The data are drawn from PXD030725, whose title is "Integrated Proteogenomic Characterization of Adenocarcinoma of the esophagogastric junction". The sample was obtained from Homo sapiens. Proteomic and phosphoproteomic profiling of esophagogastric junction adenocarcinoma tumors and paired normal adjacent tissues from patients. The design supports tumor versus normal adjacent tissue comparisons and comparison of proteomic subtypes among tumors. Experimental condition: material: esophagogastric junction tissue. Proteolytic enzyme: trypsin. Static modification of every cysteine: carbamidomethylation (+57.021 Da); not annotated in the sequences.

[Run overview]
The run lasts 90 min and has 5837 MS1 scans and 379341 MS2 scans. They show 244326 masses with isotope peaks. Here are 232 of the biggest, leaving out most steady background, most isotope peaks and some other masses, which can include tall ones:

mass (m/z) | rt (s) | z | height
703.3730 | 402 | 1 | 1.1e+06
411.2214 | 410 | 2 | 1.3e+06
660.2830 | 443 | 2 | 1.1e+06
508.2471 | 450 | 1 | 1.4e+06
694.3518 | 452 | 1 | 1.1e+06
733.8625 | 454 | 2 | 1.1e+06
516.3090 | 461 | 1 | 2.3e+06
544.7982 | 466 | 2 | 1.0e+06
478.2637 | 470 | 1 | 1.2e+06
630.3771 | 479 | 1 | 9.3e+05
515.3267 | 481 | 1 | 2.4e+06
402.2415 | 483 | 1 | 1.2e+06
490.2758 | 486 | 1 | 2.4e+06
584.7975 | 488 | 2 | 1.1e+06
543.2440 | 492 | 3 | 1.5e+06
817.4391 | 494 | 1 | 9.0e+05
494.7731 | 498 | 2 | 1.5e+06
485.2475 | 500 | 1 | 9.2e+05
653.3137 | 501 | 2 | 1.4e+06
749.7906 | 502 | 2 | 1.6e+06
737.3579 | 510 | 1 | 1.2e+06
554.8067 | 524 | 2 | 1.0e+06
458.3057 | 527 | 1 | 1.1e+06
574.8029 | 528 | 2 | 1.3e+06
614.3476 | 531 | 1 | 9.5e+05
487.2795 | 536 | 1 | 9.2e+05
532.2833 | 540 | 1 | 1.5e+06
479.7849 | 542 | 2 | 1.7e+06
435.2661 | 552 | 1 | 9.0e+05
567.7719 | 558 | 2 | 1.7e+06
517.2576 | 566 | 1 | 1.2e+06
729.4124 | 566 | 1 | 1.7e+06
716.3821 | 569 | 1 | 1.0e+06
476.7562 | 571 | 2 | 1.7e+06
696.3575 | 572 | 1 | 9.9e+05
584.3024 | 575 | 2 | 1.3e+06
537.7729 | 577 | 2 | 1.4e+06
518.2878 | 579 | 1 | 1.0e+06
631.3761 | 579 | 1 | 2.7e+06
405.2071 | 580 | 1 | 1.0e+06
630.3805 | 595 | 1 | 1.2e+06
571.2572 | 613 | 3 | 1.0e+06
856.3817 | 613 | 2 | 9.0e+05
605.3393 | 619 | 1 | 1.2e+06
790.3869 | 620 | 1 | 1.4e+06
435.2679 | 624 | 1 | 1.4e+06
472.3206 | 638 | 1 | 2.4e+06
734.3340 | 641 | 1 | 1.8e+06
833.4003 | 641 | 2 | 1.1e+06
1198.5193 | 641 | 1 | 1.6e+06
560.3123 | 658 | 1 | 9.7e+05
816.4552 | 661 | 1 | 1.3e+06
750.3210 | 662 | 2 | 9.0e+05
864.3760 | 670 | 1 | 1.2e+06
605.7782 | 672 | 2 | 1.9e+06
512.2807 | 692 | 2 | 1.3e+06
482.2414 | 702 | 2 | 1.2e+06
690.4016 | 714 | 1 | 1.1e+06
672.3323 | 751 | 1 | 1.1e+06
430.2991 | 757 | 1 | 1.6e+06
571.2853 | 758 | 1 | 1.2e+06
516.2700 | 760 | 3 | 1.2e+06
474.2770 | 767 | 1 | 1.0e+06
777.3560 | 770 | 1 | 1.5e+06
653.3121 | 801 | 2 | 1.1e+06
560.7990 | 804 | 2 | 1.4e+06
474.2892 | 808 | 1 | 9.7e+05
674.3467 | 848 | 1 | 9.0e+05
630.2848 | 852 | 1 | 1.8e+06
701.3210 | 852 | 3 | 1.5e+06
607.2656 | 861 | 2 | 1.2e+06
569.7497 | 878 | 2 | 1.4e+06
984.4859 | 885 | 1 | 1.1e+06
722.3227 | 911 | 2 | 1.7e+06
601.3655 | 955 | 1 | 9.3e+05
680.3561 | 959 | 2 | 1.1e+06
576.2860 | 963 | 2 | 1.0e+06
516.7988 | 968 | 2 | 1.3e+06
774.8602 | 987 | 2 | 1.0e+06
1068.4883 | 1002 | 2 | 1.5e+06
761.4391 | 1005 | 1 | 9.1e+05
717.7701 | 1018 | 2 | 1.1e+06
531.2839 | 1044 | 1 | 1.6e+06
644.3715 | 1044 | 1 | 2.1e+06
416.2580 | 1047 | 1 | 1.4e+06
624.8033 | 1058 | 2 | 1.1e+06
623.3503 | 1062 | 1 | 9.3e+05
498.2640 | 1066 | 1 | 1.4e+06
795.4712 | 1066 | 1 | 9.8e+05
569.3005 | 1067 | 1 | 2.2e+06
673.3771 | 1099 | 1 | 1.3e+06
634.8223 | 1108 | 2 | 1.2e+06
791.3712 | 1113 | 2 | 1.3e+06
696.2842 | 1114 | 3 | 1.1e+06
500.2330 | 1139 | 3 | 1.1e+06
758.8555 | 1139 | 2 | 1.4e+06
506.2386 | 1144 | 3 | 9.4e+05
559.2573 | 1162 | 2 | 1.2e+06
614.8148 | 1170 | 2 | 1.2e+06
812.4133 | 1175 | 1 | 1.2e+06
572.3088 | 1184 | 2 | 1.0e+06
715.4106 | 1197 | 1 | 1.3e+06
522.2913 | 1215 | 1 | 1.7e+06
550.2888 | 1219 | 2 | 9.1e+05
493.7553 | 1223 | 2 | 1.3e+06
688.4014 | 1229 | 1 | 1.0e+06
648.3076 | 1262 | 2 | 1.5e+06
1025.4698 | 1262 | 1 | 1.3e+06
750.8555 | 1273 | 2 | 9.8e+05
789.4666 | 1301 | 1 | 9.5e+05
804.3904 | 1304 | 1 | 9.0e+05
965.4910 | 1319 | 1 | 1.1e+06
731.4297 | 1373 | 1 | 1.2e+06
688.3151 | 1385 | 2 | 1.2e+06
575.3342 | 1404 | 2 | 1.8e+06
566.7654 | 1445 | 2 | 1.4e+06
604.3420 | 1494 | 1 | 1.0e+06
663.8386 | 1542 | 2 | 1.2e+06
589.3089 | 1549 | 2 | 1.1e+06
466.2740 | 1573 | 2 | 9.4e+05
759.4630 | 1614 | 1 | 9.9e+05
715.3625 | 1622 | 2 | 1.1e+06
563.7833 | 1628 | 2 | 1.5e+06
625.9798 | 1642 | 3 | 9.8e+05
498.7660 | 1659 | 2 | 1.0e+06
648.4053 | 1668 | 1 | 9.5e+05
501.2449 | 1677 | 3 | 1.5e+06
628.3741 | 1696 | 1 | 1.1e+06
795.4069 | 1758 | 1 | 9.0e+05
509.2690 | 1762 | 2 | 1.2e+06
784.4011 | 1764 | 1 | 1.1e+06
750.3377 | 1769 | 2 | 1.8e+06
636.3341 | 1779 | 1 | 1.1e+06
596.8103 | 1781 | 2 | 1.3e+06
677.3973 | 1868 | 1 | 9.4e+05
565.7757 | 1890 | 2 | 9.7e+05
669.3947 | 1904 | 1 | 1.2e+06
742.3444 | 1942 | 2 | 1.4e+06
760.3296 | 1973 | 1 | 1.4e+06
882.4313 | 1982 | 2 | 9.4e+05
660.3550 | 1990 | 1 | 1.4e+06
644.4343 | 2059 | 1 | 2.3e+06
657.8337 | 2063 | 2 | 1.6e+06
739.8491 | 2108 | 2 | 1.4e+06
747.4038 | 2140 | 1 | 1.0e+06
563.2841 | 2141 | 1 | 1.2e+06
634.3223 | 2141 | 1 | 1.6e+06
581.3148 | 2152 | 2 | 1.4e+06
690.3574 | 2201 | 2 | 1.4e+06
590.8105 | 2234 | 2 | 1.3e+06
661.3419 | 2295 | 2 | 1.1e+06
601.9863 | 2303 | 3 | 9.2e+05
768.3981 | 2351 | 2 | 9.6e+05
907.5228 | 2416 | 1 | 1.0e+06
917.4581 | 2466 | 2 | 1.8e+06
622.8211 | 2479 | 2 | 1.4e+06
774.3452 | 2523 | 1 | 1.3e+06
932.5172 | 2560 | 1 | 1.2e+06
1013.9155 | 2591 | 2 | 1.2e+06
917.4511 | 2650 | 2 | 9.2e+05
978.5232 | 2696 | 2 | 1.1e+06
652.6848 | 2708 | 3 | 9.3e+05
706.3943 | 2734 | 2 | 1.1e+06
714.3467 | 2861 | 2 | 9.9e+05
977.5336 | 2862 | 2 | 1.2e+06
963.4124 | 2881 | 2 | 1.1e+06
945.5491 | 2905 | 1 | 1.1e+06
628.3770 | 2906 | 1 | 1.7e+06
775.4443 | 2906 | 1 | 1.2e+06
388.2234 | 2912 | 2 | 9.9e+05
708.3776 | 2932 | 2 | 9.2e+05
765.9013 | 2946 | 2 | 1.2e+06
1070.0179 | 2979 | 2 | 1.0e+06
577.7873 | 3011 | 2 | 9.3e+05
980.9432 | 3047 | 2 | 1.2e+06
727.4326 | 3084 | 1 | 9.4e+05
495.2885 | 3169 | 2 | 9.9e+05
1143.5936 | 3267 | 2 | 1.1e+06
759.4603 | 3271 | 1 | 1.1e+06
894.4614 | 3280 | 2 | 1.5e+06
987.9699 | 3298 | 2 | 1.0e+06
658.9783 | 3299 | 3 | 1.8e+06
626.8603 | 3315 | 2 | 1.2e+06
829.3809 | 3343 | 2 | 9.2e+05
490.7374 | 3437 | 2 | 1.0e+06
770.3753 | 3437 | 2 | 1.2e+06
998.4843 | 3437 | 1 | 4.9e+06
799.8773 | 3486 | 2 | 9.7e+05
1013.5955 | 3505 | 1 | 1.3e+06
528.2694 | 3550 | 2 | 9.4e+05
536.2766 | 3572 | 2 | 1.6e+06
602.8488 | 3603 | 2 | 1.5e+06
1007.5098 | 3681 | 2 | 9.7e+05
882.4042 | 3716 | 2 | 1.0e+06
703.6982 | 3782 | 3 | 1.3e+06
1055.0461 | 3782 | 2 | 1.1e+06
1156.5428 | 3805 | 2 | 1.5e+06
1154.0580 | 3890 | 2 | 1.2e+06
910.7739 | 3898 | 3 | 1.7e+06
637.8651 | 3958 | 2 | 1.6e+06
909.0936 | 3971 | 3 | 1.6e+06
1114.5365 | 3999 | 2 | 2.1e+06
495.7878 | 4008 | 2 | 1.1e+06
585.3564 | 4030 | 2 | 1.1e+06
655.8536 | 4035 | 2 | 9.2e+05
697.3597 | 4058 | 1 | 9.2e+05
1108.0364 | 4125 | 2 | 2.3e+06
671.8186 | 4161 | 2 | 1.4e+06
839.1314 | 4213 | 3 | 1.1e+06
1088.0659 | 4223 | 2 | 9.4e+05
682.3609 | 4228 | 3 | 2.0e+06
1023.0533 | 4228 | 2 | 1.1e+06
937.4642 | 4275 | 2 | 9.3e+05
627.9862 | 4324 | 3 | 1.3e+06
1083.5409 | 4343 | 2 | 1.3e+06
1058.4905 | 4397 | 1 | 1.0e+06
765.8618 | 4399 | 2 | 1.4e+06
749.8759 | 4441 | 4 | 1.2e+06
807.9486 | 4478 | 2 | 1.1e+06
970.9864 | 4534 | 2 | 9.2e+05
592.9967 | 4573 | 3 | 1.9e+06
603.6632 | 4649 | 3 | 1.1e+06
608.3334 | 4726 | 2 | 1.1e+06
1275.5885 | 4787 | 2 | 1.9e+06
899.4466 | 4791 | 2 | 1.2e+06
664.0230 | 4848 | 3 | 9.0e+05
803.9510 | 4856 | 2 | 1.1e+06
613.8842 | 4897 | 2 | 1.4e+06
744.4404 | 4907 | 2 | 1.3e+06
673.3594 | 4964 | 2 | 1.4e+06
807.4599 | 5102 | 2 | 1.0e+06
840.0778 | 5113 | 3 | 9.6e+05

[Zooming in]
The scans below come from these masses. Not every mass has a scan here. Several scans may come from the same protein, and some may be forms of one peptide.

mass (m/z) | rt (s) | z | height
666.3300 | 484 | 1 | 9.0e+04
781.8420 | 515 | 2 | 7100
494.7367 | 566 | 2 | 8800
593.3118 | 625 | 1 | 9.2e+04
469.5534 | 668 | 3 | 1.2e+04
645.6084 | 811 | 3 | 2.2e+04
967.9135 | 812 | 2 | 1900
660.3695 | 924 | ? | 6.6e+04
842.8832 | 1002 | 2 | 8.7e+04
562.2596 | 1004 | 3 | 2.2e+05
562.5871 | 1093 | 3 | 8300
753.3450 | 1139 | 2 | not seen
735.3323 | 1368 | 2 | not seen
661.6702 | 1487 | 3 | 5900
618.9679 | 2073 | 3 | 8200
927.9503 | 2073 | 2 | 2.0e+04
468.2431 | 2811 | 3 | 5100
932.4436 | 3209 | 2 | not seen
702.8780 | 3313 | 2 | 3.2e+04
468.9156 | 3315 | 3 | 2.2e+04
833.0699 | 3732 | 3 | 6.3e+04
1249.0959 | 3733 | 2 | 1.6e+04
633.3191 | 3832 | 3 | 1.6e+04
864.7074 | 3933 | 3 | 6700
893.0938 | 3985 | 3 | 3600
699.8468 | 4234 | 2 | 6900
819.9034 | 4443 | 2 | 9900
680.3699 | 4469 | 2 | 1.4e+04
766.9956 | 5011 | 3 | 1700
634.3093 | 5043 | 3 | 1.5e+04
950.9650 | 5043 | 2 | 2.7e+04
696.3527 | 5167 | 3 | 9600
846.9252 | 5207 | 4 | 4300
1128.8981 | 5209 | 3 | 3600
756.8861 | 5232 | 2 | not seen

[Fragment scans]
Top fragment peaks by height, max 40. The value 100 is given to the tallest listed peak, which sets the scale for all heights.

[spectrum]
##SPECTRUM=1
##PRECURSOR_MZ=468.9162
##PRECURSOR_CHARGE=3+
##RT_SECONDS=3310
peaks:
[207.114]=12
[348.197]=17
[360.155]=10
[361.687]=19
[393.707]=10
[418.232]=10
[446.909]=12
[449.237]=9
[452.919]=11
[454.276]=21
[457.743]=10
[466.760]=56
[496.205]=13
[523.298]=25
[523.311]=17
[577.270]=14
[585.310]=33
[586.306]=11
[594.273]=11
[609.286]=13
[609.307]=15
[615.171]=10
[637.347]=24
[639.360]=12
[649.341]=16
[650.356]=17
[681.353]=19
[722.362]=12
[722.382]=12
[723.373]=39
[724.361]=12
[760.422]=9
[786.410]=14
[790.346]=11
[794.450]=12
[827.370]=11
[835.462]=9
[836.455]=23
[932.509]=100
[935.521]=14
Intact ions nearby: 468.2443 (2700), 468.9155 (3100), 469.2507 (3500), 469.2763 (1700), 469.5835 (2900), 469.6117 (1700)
Likeliest peptide: MDLLPLHMGLHK 99%
Explained peaks: {"454.276": "y4", "585.310": "y5", "722.382": "y6", "361.687": "y6++", "835.462": "y7", "418.232": "y7++", "932.509": "y8", "466.760": "y8++", "523.298": "y9++", "637.347": "y11++", "360.155": "b3", "649.341": "internal PLHMGL"}

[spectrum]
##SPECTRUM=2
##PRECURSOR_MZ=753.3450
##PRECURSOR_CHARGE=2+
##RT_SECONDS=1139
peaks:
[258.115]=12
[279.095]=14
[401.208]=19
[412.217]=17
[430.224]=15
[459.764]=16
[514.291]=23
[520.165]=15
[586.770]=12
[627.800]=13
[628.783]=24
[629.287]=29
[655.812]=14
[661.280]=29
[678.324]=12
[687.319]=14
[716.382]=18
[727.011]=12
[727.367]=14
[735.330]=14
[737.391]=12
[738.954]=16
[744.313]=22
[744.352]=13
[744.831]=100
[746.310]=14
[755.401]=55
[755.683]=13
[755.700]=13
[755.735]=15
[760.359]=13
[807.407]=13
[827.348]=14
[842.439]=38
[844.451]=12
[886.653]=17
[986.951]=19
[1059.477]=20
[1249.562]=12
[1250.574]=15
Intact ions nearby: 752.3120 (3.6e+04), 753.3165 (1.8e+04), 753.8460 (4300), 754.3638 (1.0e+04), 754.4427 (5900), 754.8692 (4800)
Likeliest peptide: KDSVWGSGGGQQSVN 45%
Explained peaks: {"430.224": "b4", "760.359": "b7", "1059.477": "b11", "687.319": "b14++", "412.217": "b4-H2O", "628.783": "b13-H2O++", "629.287": "b13-NH3++", "678.324": "b14-H2O++", "744.352": "prec-H2O++", "744.831": "prec-NH3++"}

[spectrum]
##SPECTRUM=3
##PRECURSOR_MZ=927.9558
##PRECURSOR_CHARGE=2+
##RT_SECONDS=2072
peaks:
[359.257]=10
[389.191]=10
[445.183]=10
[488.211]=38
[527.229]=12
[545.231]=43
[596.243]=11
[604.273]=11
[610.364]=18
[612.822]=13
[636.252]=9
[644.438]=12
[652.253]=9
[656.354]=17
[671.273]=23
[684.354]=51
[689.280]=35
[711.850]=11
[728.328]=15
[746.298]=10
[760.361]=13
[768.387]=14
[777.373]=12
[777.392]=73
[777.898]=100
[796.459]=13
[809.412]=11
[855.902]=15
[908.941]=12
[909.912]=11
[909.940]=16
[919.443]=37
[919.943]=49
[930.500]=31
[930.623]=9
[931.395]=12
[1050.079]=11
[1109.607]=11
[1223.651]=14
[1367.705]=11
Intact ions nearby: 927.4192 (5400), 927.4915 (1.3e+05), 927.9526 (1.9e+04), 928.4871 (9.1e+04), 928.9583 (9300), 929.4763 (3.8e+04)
Likeliest peptide: DSVWGSGGGQQSVNHLVK 99%
Explained peaks: {"610.364": "y5", "796.459": "y7", "1109.607": "y10", "1223.651": "y12", "1367.705": "y14", "684.354": "y14++", "777.392": "y15++", "488.211": "b4", "545.231": "b5", "689.280": "b7", "746.298": "b8", "931.395": "b10", "768.387": "y15-H2O++", "527.229": "b5-H2O", "671.273": "b7-H2O", "919.443": "prec-NH3++", "777.898": "y15++ iso1", "919.943": "prec-NH3++ iso1"}

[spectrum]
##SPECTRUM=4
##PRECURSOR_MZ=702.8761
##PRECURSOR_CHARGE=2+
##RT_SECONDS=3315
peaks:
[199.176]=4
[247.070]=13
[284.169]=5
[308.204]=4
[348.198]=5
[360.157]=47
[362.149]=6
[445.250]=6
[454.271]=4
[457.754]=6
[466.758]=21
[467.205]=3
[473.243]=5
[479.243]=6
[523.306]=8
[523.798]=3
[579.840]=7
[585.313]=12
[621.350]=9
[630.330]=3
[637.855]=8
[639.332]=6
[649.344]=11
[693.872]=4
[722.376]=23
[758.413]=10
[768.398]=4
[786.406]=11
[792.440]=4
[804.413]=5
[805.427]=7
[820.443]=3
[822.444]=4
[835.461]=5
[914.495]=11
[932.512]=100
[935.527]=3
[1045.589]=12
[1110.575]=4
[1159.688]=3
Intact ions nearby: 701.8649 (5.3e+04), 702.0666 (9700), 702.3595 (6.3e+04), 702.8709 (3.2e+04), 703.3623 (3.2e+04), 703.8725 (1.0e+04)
The same neutral mass as scan 1, at another charge and at about the same time. Shared peaks include that scan's b3, y4, y5, y6, y7, y8, y8++ and y9++.
Likeliest peptide: MDLLPLHMGLHK 99%
Explained peaks: {"284.169": "y2", "454.271": "y4", "585.313": "y5", "722.376": "y6", "835.461": "y7", "932.512": "y8", "466.758": "y8++", "1045.589": "y9", "523.306": "y9++", "579.840": "y10++", "247.070": "b2", "360.157": "b3", "473.243": "b4", "820.443": "b7", "792.440": "a7", "693.872": "prec-H2O++", "479.243": "internal PLHM", "649.344": "internal PLHMGL"}

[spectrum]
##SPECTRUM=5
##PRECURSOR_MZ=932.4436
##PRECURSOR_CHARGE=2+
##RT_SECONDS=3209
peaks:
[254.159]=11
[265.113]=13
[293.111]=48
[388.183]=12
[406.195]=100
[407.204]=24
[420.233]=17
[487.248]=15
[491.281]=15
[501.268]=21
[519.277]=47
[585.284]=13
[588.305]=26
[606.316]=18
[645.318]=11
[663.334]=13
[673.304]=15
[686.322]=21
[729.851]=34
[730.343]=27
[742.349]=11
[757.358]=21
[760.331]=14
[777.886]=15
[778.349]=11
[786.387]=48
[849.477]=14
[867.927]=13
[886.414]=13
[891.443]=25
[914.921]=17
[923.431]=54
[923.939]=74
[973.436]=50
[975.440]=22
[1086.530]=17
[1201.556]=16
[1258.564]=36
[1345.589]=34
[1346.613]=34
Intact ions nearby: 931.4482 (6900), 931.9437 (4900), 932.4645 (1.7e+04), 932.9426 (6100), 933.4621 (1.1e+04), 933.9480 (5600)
Likeliest peptide: EYLLSGDISEAEHCLK 99%
Explained peaks: {"420.233": "y3", "686.322": "y5", "757.358": "y6", "886.414": "y7", "973.436": "y8", "1086.530": "y9", "1201.556": "y10", "1258.564": "y11", "1345.589": "y12", "673.304": "y12++", "729.851": "y13++", "786.387": "y14++", "867.927": "y15++", "293.111": "b2", "406.195": "b3", "519.277": "b4", "606.316": "b5", "663.334": "b6", "778.349": "b7", "891.443": "b8", "777.886": "y14-NH3++", "388.183": "b3-H2O", "501.268": "b4-H2O", "588.305": "b5-H2O", "645.318": "b6-H2O", "265.113": "a2", "491.281": "a4", "923.431": "prec-H2O++", "923.939": "prec-NH3++"}

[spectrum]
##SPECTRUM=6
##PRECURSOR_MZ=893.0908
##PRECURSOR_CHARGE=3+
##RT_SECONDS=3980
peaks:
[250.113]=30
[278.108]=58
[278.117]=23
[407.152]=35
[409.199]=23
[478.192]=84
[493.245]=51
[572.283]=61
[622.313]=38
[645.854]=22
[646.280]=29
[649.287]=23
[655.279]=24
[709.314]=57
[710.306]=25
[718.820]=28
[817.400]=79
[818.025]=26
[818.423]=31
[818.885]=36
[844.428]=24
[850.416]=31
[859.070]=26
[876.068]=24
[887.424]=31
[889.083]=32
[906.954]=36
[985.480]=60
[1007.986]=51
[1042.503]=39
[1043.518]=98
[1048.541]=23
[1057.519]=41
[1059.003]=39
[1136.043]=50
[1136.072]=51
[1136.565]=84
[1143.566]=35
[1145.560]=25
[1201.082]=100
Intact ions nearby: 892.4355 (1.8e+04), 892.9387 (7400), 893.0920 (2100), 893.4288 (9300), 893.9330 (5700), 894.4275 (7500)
Likeliest peptide: NYEASVDSLTFSVVTGPAPSQEAGTK + a sodium ion in place of a proton (+21.982 Da) (site open) 40%
Explained peaks: {"817.400": "y8", "409.199": "y8++", "985.480": "y10", "493.245": "y10++", "1042.503": "y11", "1143.566": "y12", "572.283": "y12++", "1136.072": "y23++", "278.117": "b2", "407.152": "b3", "478.192": "b4", "646.280": "b6-H2O", "250.113": "a2", "887.424": "prec-NH3+++", "1136.565": "y23++ iso1"}

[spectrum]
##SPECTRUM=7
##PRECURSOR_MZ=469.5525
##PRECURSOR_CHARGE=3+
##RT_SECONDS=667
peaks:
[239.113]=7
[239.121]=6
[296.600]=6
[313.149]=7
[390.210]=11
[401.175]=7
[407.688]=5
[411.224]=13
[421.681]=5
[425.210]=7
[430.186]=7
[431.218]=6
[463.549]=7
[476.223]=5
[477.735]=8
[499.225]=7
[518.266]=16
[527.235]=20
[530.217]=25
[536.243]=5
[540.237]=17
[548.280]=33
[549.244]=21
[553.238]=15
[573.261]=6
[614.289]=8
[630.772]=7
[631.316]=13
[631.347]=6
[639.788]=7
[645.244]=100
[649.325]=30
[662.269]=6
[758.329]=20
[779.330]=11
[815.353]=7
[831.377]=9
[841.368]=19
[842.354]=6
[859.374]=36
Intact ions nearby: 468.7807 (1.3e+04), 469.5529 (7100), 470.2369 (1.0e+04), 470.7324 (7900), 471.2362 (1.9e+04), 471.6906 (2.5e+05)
Likeliest peptide: DEREDITHTYK 99%
Explained peaks: {"411.224": "y3", "548.280": "y4", "649.325": "y5", "401.175": "b3", "530.217": "b4", "645.244": "b5", "758.329": "b6", "859.374": "b7", "430.186": "b7++", "549.244": "b9++", "630.772": "b10++", "631.316": "y5-H2O", "841.368": "b7-H2O", "842.354": "b7-NH3", "421.681": "b7-NH3++", "540.237": "b9-H2O++", "831.377": "a7", "463.549": "prec-H2O+++", "239.113": "internal TH"}

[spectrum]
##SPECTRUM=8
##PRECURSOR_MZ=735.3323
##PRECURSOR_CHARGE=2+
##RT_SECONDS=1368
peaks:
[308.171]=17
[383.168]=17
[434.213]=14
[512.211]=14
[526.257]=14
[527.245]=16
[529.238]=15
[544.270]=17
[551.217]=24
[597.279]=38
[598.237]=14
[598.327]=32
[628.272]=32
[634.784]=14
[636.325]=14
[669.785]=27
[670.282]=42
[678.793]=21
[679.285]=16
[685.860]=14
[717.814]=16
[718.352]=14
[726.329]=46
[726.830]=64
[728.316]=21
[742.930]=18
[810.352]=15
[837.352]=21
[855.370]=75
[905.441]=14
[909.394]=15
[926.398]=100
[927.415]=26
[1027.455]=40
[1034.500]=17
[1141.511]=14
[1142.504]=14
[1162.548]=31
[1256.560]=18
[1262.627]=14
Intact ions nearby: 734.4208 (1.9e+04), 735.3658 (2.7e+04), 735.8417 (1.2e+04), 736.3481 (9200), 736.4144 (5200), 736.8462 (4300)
Likeliest peptide: ITNNTAEEYVCR 99%
Explained peaks: {"434.213": "y3", "597.279": "y4", "726.329": "y5", "855.370": "y6", "926.398": "y7", "1027.455": "y8", "1141.511": "y9", "628.272": "y10++", "678.793": "y11++", "544.270": "b5", "837.352": "y6-H2O", "909.394": "y7-NH3", "669.785": "y11-H2O++", "670.282": "y11-NH3++", "526.257": "b5-H2O", "527.245": "b5-NH3", "726.830": "prec-NH3++"}

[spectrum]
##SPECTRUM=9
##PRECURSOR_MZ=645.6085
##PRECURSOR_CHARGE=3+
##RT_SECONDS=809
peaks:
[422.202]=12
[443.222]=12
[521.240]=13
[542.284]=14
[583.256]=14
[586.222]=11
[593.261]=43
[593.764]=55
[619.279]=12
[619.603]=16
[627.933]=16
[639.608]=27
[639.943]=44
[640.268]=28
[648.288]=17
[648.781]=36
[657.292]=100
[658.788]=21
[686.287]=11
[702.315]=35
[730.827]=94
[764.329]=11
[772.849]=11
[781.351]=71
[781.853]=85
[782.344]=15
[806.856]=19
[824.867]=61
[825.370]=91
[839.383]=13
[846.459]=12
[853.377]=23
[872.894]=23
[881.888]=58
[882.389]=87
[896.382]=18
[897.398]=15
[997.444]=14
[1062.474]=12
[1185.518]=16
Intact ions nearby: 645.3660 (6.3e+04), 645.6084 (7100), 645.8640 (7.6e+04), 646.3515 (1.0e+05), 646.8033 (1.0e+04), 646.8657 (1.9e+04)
Likeliest peptide: GDGGSTFQSTTGHCVHMR 99%
Explained peaks: {"443.222": "y3", "542.284": "y4", "702.315": "y5", "839.383": "y6", "997.444": "y8", "1185.518": "y10", "593.261": "y10++", "657.292": "y11++", "730.827": "y12++", "781.351": "y13++", "824.867": "y14++", "853.377": "y15++", "881.888": "y16++", "648.288": "y11-H2O++", "648.781": "y11-NH3++", "639.608": "prec-H2O+++", "639.943": "prec-NH3+++", "593.764": "y10++ iso1", "781.853": "y13++ iso1", "825.370": "y14++ iso1", "882.389": "y16++ iso1"}

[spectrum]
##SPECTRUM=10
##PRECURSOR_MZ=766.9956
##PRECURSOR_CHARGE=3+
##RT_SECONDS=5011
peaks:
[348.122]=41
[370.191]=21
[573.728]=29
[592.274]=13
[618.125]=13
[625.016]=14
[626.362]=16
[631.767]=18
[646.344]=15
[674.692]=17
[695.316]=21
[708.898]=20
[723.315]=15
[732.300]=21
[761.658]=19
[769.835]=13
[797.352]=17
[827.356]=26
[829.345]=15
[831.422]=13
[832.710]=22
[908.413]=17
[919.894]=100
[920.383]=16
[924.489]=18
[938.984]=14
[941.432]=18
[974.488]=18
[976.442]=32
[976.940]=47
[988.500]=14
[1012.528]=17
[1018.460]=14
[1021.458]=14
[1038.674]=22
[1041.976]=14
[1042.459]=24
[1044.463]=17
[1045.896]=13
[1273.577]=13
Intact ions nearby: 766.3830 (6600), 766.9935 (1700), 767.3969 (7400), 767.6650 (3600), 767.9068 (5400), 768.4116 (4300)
Likeliest peptide: SEMIWNFHCWVESWMTR 45%
Explained peaks: {"769.835": "y11++", "919.894": "y13++", "976.442": "y14++", "1041.976": "y15++", "348.122": "b3", "908.413": "b7", "976.940": "y14++ iso1"}

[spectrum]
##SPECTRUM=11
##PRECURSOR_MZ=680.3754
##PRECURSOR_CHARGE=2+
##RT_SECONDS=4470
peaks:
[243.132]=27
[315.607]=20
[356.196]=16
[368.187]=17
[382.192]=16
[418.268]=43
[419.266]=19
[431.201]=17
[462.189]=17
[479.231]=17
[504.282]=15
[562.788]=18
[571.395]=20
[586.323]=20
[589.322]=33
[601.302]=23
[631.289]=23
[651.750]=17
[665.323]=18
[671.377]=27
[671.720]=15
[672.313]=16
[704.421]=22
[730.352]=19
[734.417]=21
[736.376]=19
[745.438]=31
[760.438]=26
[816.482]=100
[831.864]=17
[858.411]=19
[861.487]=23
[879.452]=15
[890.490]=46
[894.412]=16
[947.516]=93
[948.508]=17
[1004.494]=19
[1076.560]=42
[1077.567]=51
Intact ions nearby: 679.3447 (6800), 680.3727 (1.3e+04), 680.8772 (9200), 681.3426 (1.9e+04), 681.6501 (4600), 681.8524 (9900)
Likeliest peptide: GIIEMADLVAVTK 99%
Explained peaks: {"418.268": "y4", "745.438": "y7", "816.482": "y8", "947.516": "y9", "1076.560": "y10", "730.352": "b7", "586.323": "y11-H2O++", "671.377": "prec-H2O++", "1077.567": "y10 iso1"}

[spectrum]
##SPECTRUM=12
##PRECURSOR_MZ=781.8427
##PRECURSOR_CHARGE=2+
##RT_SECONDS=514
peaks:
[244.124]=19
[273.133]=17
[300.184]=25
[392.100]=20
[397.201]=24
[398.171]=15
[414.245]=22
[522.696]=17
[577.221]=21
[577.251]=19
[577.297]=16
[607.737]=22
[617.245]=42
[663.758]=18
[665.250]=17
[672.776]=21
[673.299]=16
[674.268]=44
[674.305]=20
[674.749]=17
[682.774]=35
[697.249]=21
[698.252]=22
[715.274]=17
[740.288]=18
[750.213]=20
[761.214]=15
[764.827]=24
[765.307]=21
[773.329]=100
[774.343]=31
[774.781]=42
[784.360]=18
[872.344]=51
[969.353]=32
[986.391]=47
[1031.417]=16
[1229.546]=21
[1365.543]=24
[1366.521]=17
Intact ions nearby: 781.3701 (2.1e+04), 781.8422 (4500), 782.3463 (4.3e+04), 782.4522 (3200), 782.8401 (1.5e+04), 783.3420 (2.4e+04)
Likeliest peptide: VVTNYNSAHDQNSN 90%
Explained peaks: {"577.221": "y5", "872.344": "y8", "986.391": "y9", "682.774": "y12++", "577.297": "b5", "1229.546": "b11", "697.249": "y6-NH3", "969.353": "y9-NH3", "674.268": "y12-NH3++", "397.201": "b4-NH3", "674.305": "b6-NH3", "773.329": "prec-NH3++"}

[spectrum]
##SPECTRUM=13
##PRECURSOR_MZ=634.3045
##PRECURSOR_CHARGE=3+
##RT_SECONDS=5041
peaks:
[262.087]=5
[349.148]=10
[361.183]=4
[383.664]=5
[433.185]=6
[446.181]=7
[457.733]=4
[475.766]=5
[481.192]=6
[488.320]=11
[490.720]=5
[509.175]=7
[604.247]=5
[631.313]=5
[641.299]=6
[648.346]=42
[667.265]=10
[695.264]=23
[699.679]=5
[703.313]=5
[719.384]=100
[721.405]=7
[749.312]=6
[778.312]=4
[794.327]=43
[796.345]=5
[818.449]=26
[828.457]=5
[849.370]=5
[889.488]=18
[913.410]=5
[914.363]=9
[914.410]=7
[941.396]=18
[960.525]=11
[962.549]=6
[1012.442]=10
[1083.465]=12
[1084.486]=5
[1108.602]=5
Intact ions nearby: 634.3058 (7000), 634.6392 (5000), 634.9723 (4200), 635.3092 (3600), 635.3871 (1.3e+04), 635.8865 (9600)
Likeliest peptide: YGQCWVFAAVACTVLR 99%
Explained peaks: {"488.320": "y4", "648.346": "y5", "719.384": "y6", "818.449": "y7", "889.488": "y8", "960.525": "y9", "349.148": "b3", "509.175": "b4", "695.264": "b5", "794.327": "b6", "941.396": "b7", "1012.442": "b8", "1083.465": "b9", "631.313": "y5-NH3", "667.265": "a5", "446.181": "internal CWV"}

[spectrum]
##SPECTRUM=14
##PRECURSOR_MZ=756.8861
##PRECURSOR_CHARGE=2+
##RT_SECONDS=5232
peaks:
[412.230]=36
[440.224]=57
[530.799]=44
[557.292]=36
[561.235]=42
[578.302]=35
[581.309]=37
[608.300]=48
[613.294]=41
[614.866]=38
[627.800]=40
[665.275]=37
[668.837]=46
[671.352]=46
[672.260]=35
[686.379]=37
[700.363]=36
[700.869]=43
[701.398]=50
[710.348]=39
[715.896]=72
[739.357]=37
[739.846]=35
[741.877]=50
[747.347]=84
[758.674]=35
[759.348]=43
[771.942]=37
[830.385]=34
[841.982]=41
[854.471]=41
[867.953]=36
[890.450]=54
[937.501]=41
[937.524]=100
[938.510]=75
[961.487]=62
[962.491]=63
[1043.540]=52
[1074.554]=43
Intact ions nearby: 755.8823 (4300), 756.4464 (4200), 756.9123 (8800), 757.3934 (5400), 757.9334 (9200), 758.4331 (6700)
Likeliest peptide: LPCSFATLALLGSY 60%
Explained peaks: {"890.450": "b8", "961.487": "b9", "1074.554": "b10", "759.348": "b7-H2O", "962.491": "b9 iso1"}

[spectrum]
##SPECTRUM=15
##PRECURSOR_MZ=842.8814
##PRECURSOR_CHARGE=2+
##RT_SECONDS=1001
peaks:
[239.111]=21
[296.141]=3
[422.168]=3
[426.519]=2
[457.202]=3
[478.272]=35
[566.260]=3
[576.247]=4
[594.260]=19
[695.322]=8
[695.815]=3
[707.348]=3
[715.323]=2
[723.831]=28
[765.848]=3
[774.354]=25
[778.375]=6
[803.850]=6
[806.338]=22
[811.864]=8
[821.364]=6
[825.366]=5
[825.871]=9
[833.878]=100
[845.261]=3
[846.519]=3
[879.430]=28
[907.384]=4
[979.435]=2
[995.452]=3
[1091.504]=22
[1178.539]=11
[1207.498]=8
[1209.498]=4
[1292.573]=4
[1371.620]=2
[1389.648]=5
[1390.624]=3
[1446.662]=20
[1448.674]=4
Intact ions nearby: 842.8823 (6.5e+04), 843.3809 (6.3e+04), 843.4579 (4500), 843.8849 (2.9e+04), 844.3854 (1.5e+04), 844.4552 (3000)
Likeliest peptide: HTGPNSPDTANDGFVR 99%
Explained peaks: {"478.272": "y4", "707.348": "y6", "778.375": "y7", "879.430": "y8", "1091.504": "y10", "1178.539": "y11", "1292.573": "y12", "1389.648": "y13", "695.322": "y13++", "1446.662": "y14", "723.831": "y14++", "774.354": "y15++", "239.111": "b2", "296.141": "b3", "594.260": "b6", "806.338": "b8", "907.384": "b9", "1207.498": "b12", "1371.620": "y13-H2O", "715.323": "y14-NH3++", "765.848": "y15-NH3++", "576.247": "b6-H2O", "833.878": "prec-H2O++"}

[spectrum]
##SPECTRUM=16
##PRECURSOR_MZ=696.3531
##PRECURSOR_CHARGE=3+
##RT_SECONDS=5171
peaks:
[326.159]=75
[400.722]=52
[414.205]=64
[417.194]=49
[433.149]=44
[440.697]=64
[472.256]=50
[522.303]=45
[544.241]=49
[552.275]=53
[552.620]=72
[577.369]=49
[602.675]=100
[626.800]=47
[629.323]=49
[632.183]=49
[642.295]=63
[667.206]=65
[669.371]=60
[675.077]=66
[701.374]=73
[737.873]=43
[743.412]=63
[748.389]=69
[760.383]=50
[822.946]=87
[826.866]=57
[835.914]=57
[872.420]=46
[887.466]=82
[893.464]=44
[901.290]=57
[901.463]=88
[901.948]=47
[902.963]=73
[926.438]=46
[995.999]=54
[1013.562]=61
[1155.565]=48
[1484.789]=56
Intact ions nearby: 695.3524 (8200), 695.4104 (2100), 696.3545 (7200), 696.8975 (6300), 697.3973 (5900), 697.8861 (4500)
Likeliest peptide: VWMWNLIQESVLEHFR 90%
Explained peaks: {"701.374": "y5", "400.722": "y6++", "887.466": "y7", "629.323": "y10++", "1484.789": "y12", "901.463": "y14++", "417.194": "b3"}

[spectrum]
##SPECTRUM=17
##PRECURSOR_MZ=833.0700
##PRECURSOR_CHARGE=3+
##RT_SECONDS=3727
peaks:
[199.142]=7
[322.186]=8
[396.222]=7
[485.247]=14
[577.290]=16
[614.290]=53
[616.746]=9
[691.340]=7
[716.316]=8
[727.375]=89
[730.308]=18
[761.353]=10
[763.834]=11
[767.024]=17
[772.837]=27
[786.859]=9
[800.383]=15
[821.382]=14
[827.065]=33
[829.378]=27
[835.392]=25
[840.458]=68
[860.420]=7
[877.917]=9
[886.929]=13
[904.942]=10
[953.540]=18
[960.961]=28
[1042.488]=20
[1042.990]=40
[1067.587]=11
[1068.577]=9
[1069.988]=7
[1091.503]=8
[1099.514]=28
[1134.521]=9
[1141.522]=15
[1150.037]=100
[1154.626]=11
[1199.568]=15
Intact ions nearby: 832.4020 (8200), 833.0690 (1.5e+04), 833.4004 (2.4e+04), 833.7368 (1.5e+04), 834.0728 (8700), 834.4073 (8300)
Likeliest peptide: VVTNYNSAHDQNSNLLIEYFR 99%
Explained peaks: {"322.186": "y2", "485.247": "y3", "614.290": "y4", "727.375": "y5", "840.458": "y6", "953.540": "y7", "1067.587": "y8", "1154.626": "y9", "860.420": "y14++", "960.961": "y16++", "1042.488": "y17++", "1099.514": "y18++", "1150.037": "y19++", "767.024": "y19+++", "1199.568": "y20++", "199.142": "b2", "577.290": "b5", "691.340": "b6", "772.837": "b14++", "829.378": "b15++", "1141.522": "y19-NH3++", "396.222": "b4-H2O", "763.834": "b14-H2O++", "827.065": "prec-H2O+++", "1042.990": "y17++ iso1"}

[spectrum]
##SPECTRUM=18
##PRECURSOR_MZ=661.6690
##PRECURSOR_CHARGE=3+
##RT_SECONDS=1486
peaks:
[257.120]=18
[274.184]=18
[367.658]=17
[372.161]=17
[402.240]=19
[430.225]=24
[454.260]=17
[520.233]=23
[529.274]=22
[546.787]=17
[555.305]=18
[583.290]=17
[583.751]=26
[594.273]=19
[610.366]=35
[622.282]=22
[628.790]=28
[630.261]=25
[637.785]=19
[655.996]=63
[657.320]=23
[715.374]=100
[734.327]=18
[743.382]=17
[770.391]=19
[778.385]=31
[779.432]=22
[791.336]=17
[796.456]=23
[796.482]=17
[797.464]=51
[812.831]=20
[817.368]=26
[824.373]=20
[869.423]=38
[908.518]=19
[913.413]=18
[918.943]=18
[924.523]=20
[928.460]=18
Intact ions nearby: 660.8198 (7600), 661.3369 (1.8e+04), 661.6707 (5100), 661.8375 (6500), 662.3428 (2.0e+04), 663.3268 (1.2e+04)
Compared with scan 3, this peptide measures about 128.09 Da heavier. The peaks in common include that scan's y5 and y7. Shifted by that mass: that scan's b7 to 817.368 (b8 here).
Likeliest peptide: KDSVWGSGGGQQSVNHLVK 99%
Explained peaks: {"610.366": "y5", "796.456": "y7", "924.523": "y8", "555.305": "y10++", "430.225": "b4", "817.368": "b8", "594.273": "b12++", "637.785": "b13++", "869.423": "b17++", "918.943": "b18++", "779.432": "y7-NH3", "454.260": "y8-NH3++", "546.787": "y10-NH3++", "913.413": "b10-H2O", "628.790": "b13-H2O++", "655.996": "prec-NH3+++", "257.120": "internal QQ"}

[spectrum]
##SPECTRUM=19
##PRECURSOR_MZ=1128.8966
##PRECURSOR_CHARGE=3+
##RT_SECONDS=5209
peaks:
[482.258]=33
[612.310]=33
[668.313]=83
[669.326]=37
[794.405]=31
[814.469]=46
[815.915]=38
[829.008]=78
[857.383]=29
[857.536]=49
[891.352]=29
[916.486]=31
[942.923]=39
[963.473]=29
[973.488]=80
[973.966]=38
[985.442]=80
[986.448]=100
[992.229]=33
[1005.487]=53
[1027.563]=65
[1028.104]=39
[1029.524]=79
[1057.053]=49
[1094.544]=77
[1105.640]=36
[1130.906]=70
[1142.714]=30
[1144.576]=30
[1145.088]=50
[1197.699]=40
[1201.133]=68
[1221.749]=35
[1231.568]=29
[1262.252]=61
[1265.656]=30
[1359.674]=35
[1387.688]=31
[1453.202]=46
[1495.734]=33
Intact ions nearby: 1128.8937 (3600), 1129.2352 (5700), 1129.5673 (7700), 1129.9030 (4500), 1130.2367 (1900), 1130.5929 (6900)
Likeliest peptide: ELEVPHFHHELVYEAIIMVLESTGESTFK 80%
Explained peaks: {"482.258": "y4", "668.313": "y6", "985.442": "y9", "1094.544": "b18++", "1387.688": "b24++", "1495.734": "b26++", "963.473": "b16-H2O++"}

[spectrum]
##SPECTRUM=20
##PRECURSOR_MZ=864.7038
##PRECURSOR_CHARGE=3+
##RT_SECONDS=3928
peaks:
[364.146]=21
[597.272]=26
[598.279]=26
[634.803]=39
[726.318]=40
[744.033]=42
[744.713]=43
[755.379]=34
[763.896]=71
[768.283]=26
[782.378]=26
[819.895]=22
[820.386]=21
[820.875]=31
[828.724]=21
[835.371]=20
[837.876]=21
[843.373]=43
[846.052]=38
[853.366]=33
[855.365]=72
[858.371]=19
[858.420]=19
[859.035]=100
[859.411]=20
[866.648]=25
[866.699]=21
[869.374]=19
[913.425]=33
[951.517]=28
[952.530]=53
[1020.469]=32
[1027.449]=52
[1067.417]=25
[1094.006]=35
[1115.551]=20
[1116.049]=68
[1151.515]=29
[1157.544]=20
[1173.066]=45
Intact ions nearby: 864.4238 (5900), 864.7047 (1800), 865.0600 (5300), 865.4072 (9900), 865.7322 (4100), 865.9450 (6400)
Compared with scan 8, the neutral mass is about 1122.44 Da heavier. Shared peaks include scan 8's y4, y5, y6 and y8.
Likeliest peptide: M[Oxidation]GSDFDVFAHITNNTAEEYVCR 60%
Explained peaks: {"597.272": "y4", "726.318": "y5", "855.365": "y6", "1027.449": "y8", "768.283": "b7", "869.374": "b16++", "843.373": "prec-CH4SO+++", "859.035": "prec-NH3+++"}

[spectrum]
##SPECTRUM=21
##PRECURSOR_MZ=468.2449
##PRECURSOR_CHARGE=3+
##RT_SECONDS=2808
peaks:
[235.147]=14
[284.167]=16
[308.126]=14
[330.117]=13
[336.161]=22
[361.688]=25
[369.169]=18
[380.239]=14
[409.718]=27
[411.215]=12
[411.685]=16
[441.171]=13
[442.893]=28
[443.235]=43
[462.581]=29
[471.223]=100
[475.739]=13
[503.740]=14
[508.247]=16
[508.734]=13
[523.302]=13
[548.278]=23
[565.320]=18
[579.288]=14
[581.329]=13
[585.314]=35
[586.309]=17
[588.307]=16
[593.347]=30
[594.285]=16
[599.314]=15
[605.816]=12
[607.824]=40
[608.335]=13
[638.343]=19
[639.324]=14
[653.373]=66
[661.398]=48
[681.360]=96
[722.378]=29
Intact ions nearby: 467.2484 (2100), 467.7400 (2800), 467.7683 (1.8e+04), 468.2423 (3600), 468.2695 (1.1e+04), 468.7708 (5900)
Relative to scan 1, the neutral mass is about 2.01 Da lighter. Shared peaks include that scan's y5, y6, y6++ and y9++.
Likeliest peptide: M[Oxidation]D[Dehydrated]LLPLHMGLHK 80%
Explained peaks: {"284.167": "y2", "585.314": "y5", "722.378": "y6", "361.688": "y6++", "523.302": "y9++", "471.223": "b4", "681.360": "b6", "409.718": "b7++", "503.740": "b9++", "462.581": "prec-NH3+++"}

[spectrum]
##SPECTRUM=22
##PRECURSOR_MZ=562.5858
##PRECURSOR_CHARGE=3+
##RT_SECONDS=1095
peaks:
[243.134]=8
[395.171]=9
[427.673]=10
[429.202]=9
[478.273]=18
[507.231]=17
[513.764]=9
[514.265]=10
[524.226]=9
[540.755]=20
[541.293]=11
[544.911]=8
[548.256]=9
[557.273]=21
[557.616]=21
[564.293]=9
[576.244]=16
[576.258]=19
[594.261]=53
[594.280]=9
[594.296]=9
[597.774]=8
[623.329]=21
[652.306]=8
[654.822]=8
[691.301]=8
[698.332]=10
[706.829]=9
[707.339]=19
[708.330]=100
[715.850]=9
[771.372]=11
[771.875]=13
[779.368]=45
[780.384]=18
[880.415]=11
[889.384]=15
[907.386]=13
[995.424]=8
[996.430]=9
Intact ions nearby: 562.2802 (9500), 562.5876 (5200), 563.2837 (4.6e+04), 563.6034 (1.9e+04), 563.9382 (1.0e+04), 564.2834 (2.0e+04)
Likeliest peptide: HTGPNSPDTAN[Deamidated]DGFVR 40%
Explained peaks: {"478.273": "y4", "708.330": "y6", "779.368": "y7", "880.415": "y8", "507.231": "b5", "594.261": "b6", "907.386": "b9", "691.301": "y6-NH3", "576.258": "b6-H2O", "889.384": "b9-H2O"}

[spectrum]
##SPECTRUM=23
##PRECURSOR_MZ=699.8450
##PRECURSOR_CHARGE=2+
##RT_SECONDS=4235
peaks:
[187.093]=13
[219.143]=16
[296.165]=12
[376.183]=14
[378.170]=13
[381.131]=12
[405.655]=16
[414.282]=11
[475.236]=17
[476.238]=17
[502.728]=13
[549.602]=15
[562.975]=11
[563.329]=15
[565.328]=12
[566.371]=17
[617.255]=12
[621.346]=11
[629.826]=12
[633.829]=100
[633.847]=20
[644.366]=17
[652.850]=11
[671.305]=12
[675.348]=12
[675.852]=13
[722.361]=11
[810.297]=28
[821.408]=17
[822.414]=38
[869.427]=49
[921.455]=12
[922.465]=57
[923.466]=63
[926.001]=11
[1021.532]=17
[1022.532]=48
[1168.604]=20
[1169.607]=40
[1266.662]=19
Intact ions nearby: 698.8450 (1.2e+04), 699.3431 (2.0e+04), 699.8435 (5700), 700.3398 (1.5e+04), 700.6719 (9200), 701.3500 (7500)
Likeliest peptide: no peptide assigned

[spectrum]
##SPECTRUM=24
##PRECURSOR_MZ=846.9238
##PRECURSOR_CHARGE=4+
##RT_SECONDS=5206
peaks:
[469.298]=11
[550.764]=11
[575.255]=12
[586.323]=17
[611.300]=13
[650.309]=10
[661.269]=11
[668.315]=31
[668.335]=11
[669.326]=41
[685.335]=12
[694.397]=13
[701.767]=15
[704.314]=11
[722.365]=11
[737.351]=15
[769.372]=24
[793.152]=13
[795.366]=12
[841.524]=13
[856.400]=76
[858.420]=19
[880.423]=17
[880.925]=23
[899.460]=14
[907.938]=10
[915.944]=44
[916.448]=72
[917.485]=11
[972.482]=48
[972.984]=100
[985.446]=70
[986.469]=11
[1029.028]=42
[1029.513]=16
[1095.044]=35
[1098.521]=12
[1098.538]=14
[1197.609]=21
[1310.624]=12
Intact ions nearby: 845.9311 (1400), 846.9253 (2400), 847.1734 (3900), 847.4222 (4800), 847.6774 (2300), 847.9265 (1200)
Likeliest peptide: ELEVPHFHHELVYEAIIMVLESTGESTFK 90%
Explained peaks: {"611.300": "y5", "668.315": "y6", "769.372": "y7", "856.400": "y8", "985.446": "y9", "1098.538": "y10", "1197.609": "y11", "880.423": "b14++", "915.944": "b15++", "972.482": "b16++", "1029.028": "b17++", "650.309": "y6-H2O", "1310.624": "y12-H2O", "880.925": "b14++ iso1", "916.448": "b15++ iso1", "972.984": "b16++ iso1"}

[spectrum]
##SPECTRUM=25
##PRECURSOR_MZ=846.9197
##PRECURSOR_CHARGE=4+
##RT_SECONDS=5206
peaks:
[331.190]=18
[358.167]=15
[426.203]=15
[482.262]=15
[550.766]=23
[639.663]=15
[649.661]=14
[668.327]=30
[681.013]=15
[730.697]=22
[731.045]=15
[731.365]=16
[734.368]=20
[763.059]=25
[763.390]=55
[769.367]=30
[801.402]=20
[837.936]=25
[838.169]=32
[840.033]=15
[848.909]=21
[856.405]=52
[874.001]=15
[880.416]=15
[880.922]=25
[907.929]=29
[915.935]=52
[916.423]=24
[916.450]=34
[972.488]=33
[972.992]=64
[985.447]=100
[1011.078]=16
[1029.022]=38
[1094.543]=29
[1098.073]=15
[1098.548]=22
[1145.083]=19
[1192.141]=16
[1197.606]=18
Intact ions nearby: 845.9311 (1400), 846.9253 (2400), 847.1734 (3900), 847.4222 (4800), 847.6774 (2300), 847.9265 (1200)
Same precursor as scan 24 and at about the same time. Shared peaks include scan 24's b16++, b17++, y6, y7, y8, y9, y10 and y11.
Likeliest peptide: ELEVPHFHHELVYEAIIMVLESTGESTFK 90%
Explained peaks: {"482.262": "y4", "668.327": "y6", "769.367": "y7", "856.405": "y8", "985.447": "y9", "1098.548": "y10", "1197.606": "y11", "734.368": "b12++", "880.416": "b14++", "915.935": "b15++", "972.488": "b16++", "1029.022": "b17++", "1094.543": "b18++", "763.059": "b19+++", "763.390": "b19+++ iso1", "880.922": "b14++ iso1", "972.992": "b16++ iso1"}

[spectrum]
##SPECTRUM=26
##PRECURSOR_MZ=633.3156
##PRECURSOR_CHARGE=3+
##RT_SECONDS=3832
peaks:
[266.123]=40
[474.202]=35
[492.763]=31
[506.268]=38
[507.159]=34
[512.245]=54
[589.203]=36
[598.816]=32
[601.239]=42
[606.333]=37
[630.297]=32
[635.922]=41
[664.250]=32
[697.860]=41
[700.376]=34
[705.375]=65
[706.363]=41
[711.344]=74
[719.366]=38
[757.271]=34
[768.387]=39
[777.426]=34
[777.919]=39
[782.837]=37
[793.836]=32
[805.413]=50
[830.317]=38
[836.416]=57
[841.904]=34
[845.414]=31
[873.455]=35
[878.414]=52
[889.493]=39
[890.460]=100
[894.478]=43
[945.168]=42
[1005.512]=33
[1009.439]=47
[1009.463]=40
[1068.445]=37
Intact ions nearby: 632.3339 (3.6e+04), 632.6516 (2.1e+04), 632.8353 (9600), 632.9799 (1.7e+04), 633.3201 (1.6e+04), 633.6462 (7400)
Likeliest peptide: MKDFQDLMLASGELTAK 60%
Explained peaks: {"705.375": "y7", "889.493": "y9", "878.414": "b7", "1009.439": "b8"}

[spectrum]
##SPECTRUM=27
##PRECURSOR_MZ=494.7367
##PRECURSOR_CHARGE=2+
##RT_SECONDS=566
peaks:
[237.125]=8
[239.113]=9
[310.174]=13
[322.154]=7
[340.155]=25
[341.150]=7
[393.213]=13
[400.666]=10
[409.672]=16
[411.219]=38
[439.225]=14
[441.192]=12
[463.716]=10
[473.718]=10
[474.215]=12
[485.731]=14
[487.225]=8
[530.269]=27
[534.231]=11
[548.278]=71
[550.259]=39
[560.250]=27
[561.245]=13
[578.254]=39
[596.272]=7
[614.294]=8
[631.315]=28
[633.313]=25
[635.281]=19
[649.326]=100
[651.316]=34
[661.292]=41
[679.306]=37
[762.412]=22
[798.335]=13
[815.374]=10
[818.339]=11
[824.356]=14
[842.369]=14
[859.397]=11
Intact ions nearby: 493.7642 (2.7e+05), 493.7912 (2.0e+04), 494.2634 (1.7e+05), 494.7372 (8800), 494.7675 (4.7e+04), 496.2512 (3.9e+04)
Against scan 7, this peptide measures about 418.18 Da lighter. The peaks in common include that scan's y3, y4 and y5. Moved by the same mass: that scan's b6 to 340.155 (b3 here), b7 to 441.192 (b4 here).
Likeliest peptide: [Glu->pyro-Glu]-EDITHTYK 90%
Explained peaks: {"310.174": "y2", "411.219": "y3", "548.278": "y4", "649.326": "y5", "762.412": "y6", "439.225": "y7++", "340.155": "b3", "441.192": "b4", "578.254": "b5", "679.306": "b6", "842.369": "b7", "393.213": "y3-H2O", "530.269": "y4-H2O", "631.315": "y5-H2O", "560.250": "b5-H2O", "661.292": "b6-H2O", "824.356": "b7-H2O", "550.259": "a5", "485.731": "prec-H2O++", "239.113": "internal TH"}

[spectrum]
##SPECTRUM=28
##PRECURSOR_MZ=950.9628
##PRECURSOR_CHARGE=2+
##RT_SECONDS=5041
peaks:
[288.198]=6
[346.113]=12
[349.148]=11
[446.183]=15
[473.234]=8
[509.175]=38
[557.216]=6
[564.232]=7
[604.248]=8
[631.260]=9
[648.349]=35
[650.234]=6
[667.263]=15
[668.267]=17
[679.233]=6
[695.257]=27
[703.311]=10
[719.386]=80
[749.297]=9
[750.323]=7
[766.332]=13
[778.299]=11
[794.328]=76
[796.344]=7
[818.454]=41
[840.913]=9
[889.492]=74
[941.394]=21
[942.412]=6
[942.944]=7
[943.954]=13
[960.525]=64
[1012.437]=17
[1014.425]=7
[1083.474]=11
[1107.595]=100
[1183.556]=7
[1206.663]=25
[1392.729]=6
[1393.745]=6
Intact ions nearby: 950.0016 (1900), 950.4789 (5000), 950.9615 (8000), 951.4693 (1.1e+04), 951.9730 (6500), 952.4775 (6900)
Same neutral mass as scan 13, in a different charge state and at about the same time. Recurring here: that scan's b7, b8, b9, y5, y6, y7, y8 and y9.
Likeliest peptide: YGQCWVFAAVACTVLR 99%
Explained peaks: {"288.198": "y2", "648.349": "y5", "719.386": "y6", "818.454": "y7", "889.492": "y8", "960.525": "y9", "1107.595": "y10", "1206.663": "y11", "1392.729": "y12", "840.913": "y14++", "349.148": "b3", "509.175": "b4", "695.257": "b5", "794.328": "b6", "941.394": "b7", "1012.437": "b8", "1083.474": "b9", "667.263": "a5", "766.332": "a6", "446.183": "internal CWV"}

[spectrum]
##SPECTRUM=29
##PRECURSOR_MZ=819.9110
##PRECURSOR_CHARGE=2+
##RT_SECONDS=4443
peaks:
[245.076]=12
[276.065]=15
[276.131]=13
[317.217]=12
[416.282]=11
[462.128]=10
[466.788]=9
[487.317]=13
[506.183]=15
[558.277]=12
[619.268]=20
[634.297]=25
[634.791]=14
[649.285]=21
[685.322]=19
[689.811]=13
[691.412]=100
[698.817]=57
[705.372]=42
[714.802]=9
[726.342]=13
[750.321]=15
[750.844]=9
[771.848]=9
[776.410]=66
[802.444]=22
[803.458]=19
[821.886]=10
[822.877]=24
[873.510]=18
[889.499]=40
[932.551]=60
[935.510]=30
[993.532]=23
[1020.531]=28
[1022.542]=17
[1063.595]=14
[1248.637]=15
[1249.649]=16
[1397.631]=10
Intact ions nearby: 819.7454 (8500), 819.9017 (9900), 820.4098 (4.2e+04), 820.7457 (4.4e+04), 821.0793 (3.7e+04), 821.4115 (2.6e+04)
Likeliest peptide: DFQDLMLASGELTAK 90%
Explained peaks: {"705.372": "y7", "776.410": "y8", "889.499": "y9", "1020.531": "y10", "1248.637": "y12", "506.183": "b4", "619.268": "b5", "750.321": "b6", "1249.649": "y12 iso1"}
Probably mixed in: VVGIHMQGLGCDEMLQGFAVAVK, charge 3, m/z 820.41; its peaks: y3 317.217, y4 416.282, y5 487.317, y7 691.412, y9 932.551, b9 935.510, y10 1063.595

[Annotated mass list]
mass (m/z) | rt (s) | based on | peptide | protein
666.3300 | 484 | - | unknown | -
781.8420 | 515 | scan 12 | VVTNYNSAHDQNSN | TGM2
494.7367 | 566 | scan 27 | [Glu->pyro-Glu]-EDITHTYK | TGM2
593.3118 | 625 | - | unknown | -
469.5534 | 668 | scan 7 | DEREDITHTYK | TGM2
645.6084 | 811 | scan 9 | GDGGSTFQSTTGHCVHMR | HNRNPH1
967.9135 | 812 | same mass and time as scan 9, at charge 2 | GDGGSTFQSTTGHCVHMR | HNRNPH1
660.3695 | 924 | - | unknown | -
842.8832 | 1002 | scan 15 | HTGPNSPDTANDGFVR | HNRNPH1 (or a close relative)
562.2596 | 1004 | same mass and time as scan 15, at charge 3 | HTGPNSPDTANDGFVR | HNRNPH1 (or a close relative)
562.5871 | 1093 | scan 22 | HTGPNSPDTAN[Deamidated]DGFVR (only a guess) | HNRNPH1 (or a close relative), if the peptide is right
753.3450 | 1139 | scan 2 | KDSVWGSGGGQQSVN (only a guess) | PDCD4, if the peptide is right
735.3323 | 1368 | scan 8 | ITNNTAEEYVCR | TGM2
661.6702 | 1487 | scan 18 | KDSVWGSGGGQQSVNHLVK | PDCD4
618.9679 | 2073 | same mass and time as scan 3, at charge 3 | DSVWGSGGGQQSVNHLVK | PDCD4
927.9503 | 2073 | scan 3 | DSVWGSGGGQQSVNHLVK | PDCD4
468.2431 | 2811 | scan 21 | M[Oxidation]D[Dehydrated]LLPLHMGLHK (uncertain) | TGM2, if the peptide is right
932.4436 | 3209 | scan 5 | EYLLSGDISEAEHCLK | PDCD4
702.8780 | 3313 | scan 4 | MDLLPLHMGLHK | TGM2
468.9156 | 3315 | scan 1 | MDLLPLHMGLHK | TGM2
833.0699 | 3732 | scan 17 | VVTNYNSAHDQNSNLLIEYFR | TGM2
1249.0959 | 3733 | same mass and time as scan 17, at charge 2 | VVTNYNSAHDQNSNLLIEYFR | TGM2
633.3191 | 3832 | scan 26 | MKDFQDLMLASGELTAK (uncertain) | MMAA, if the peptide is right
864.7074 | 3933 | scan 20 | M[Oxidation]GSDFDVFAHITNNTAEEYVCR (uncertain) | TGM2, if the peptide is right
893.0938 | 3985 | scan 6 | NYEASVDSLTFSVVTGPAPSQEAGTK and a sodium ion in place of a proton (+21.982 Da), position not fixed by the fragments (only a guess) | TGM2, if the peptide is right
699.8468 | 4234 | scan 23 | unknown | -
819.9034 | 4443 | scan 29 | DFQDLMLASGELTAK | MMAA
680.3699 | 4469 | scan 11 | GIIEMADLVAVTK | MMAA
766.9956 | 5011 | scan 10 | SEMIWNFHCWVESWMTR (only a guess) | TGM2, if the peptide is right
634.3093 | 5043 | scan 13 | YGQCWVFAAVACTVLR | TGM2
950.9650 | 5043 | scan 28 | YGQCWVFAAVACTVLR | TGM2
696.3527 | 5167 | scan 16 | VWMWNLIQESVLEHFR | MMAA
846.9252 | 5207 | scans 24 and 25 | ELEVPHFHHELVYEAIIMVLESTGESTFK | PDCD4
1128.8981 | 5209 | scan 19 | ELEVPHFHHELVYEAIIMVLESTGESTFK (uncertain) | PDCD4, if the peptide is right
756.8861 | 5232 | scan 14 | LPCSFATLALLGSY (uncertain) | EPB41, if the peptide is right

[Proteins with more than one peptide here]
- Scans 1, 4, 7, 8, 12, 13, 17, 27 and 28: 7 peptides of Protein-glutamine gamma-glutamyltransferase 2 (TGM2, P21980). These scans cover residues 274-289, 297-317, 434-444, 495-506 and 652-663 of its 687 residues. Scans 6, 10, 20 and 21 may belong here too.
- Scans 3, 5, 18, 24 and 25: 4 peptides of Programmed cell death protein 4 (PDCD4, Q53EL6). These scans cover residues 311-329 and 337-381 of its 469 residues. Scans 2 and 19 may belong here too.
- Scans 9 and 15: 2 peptides of Heterogeneous nuclear ribonucleoprotein H (HNRNPH1, P31943). These scans cover residues 99-114 and 277-294 of its 449 residues. 1 of the peptides could also come from a close relative. Scan 22 may belong here too.
- Scans 11, 16 and 29: 3 peptides of Methylmalonic aciduria type A protein, mitochondrial (MMAA, Q8IVH4). These scans cover residues 278-290, 344-358 and 365-380 of its 418 residues. Scan 26 may belong here too.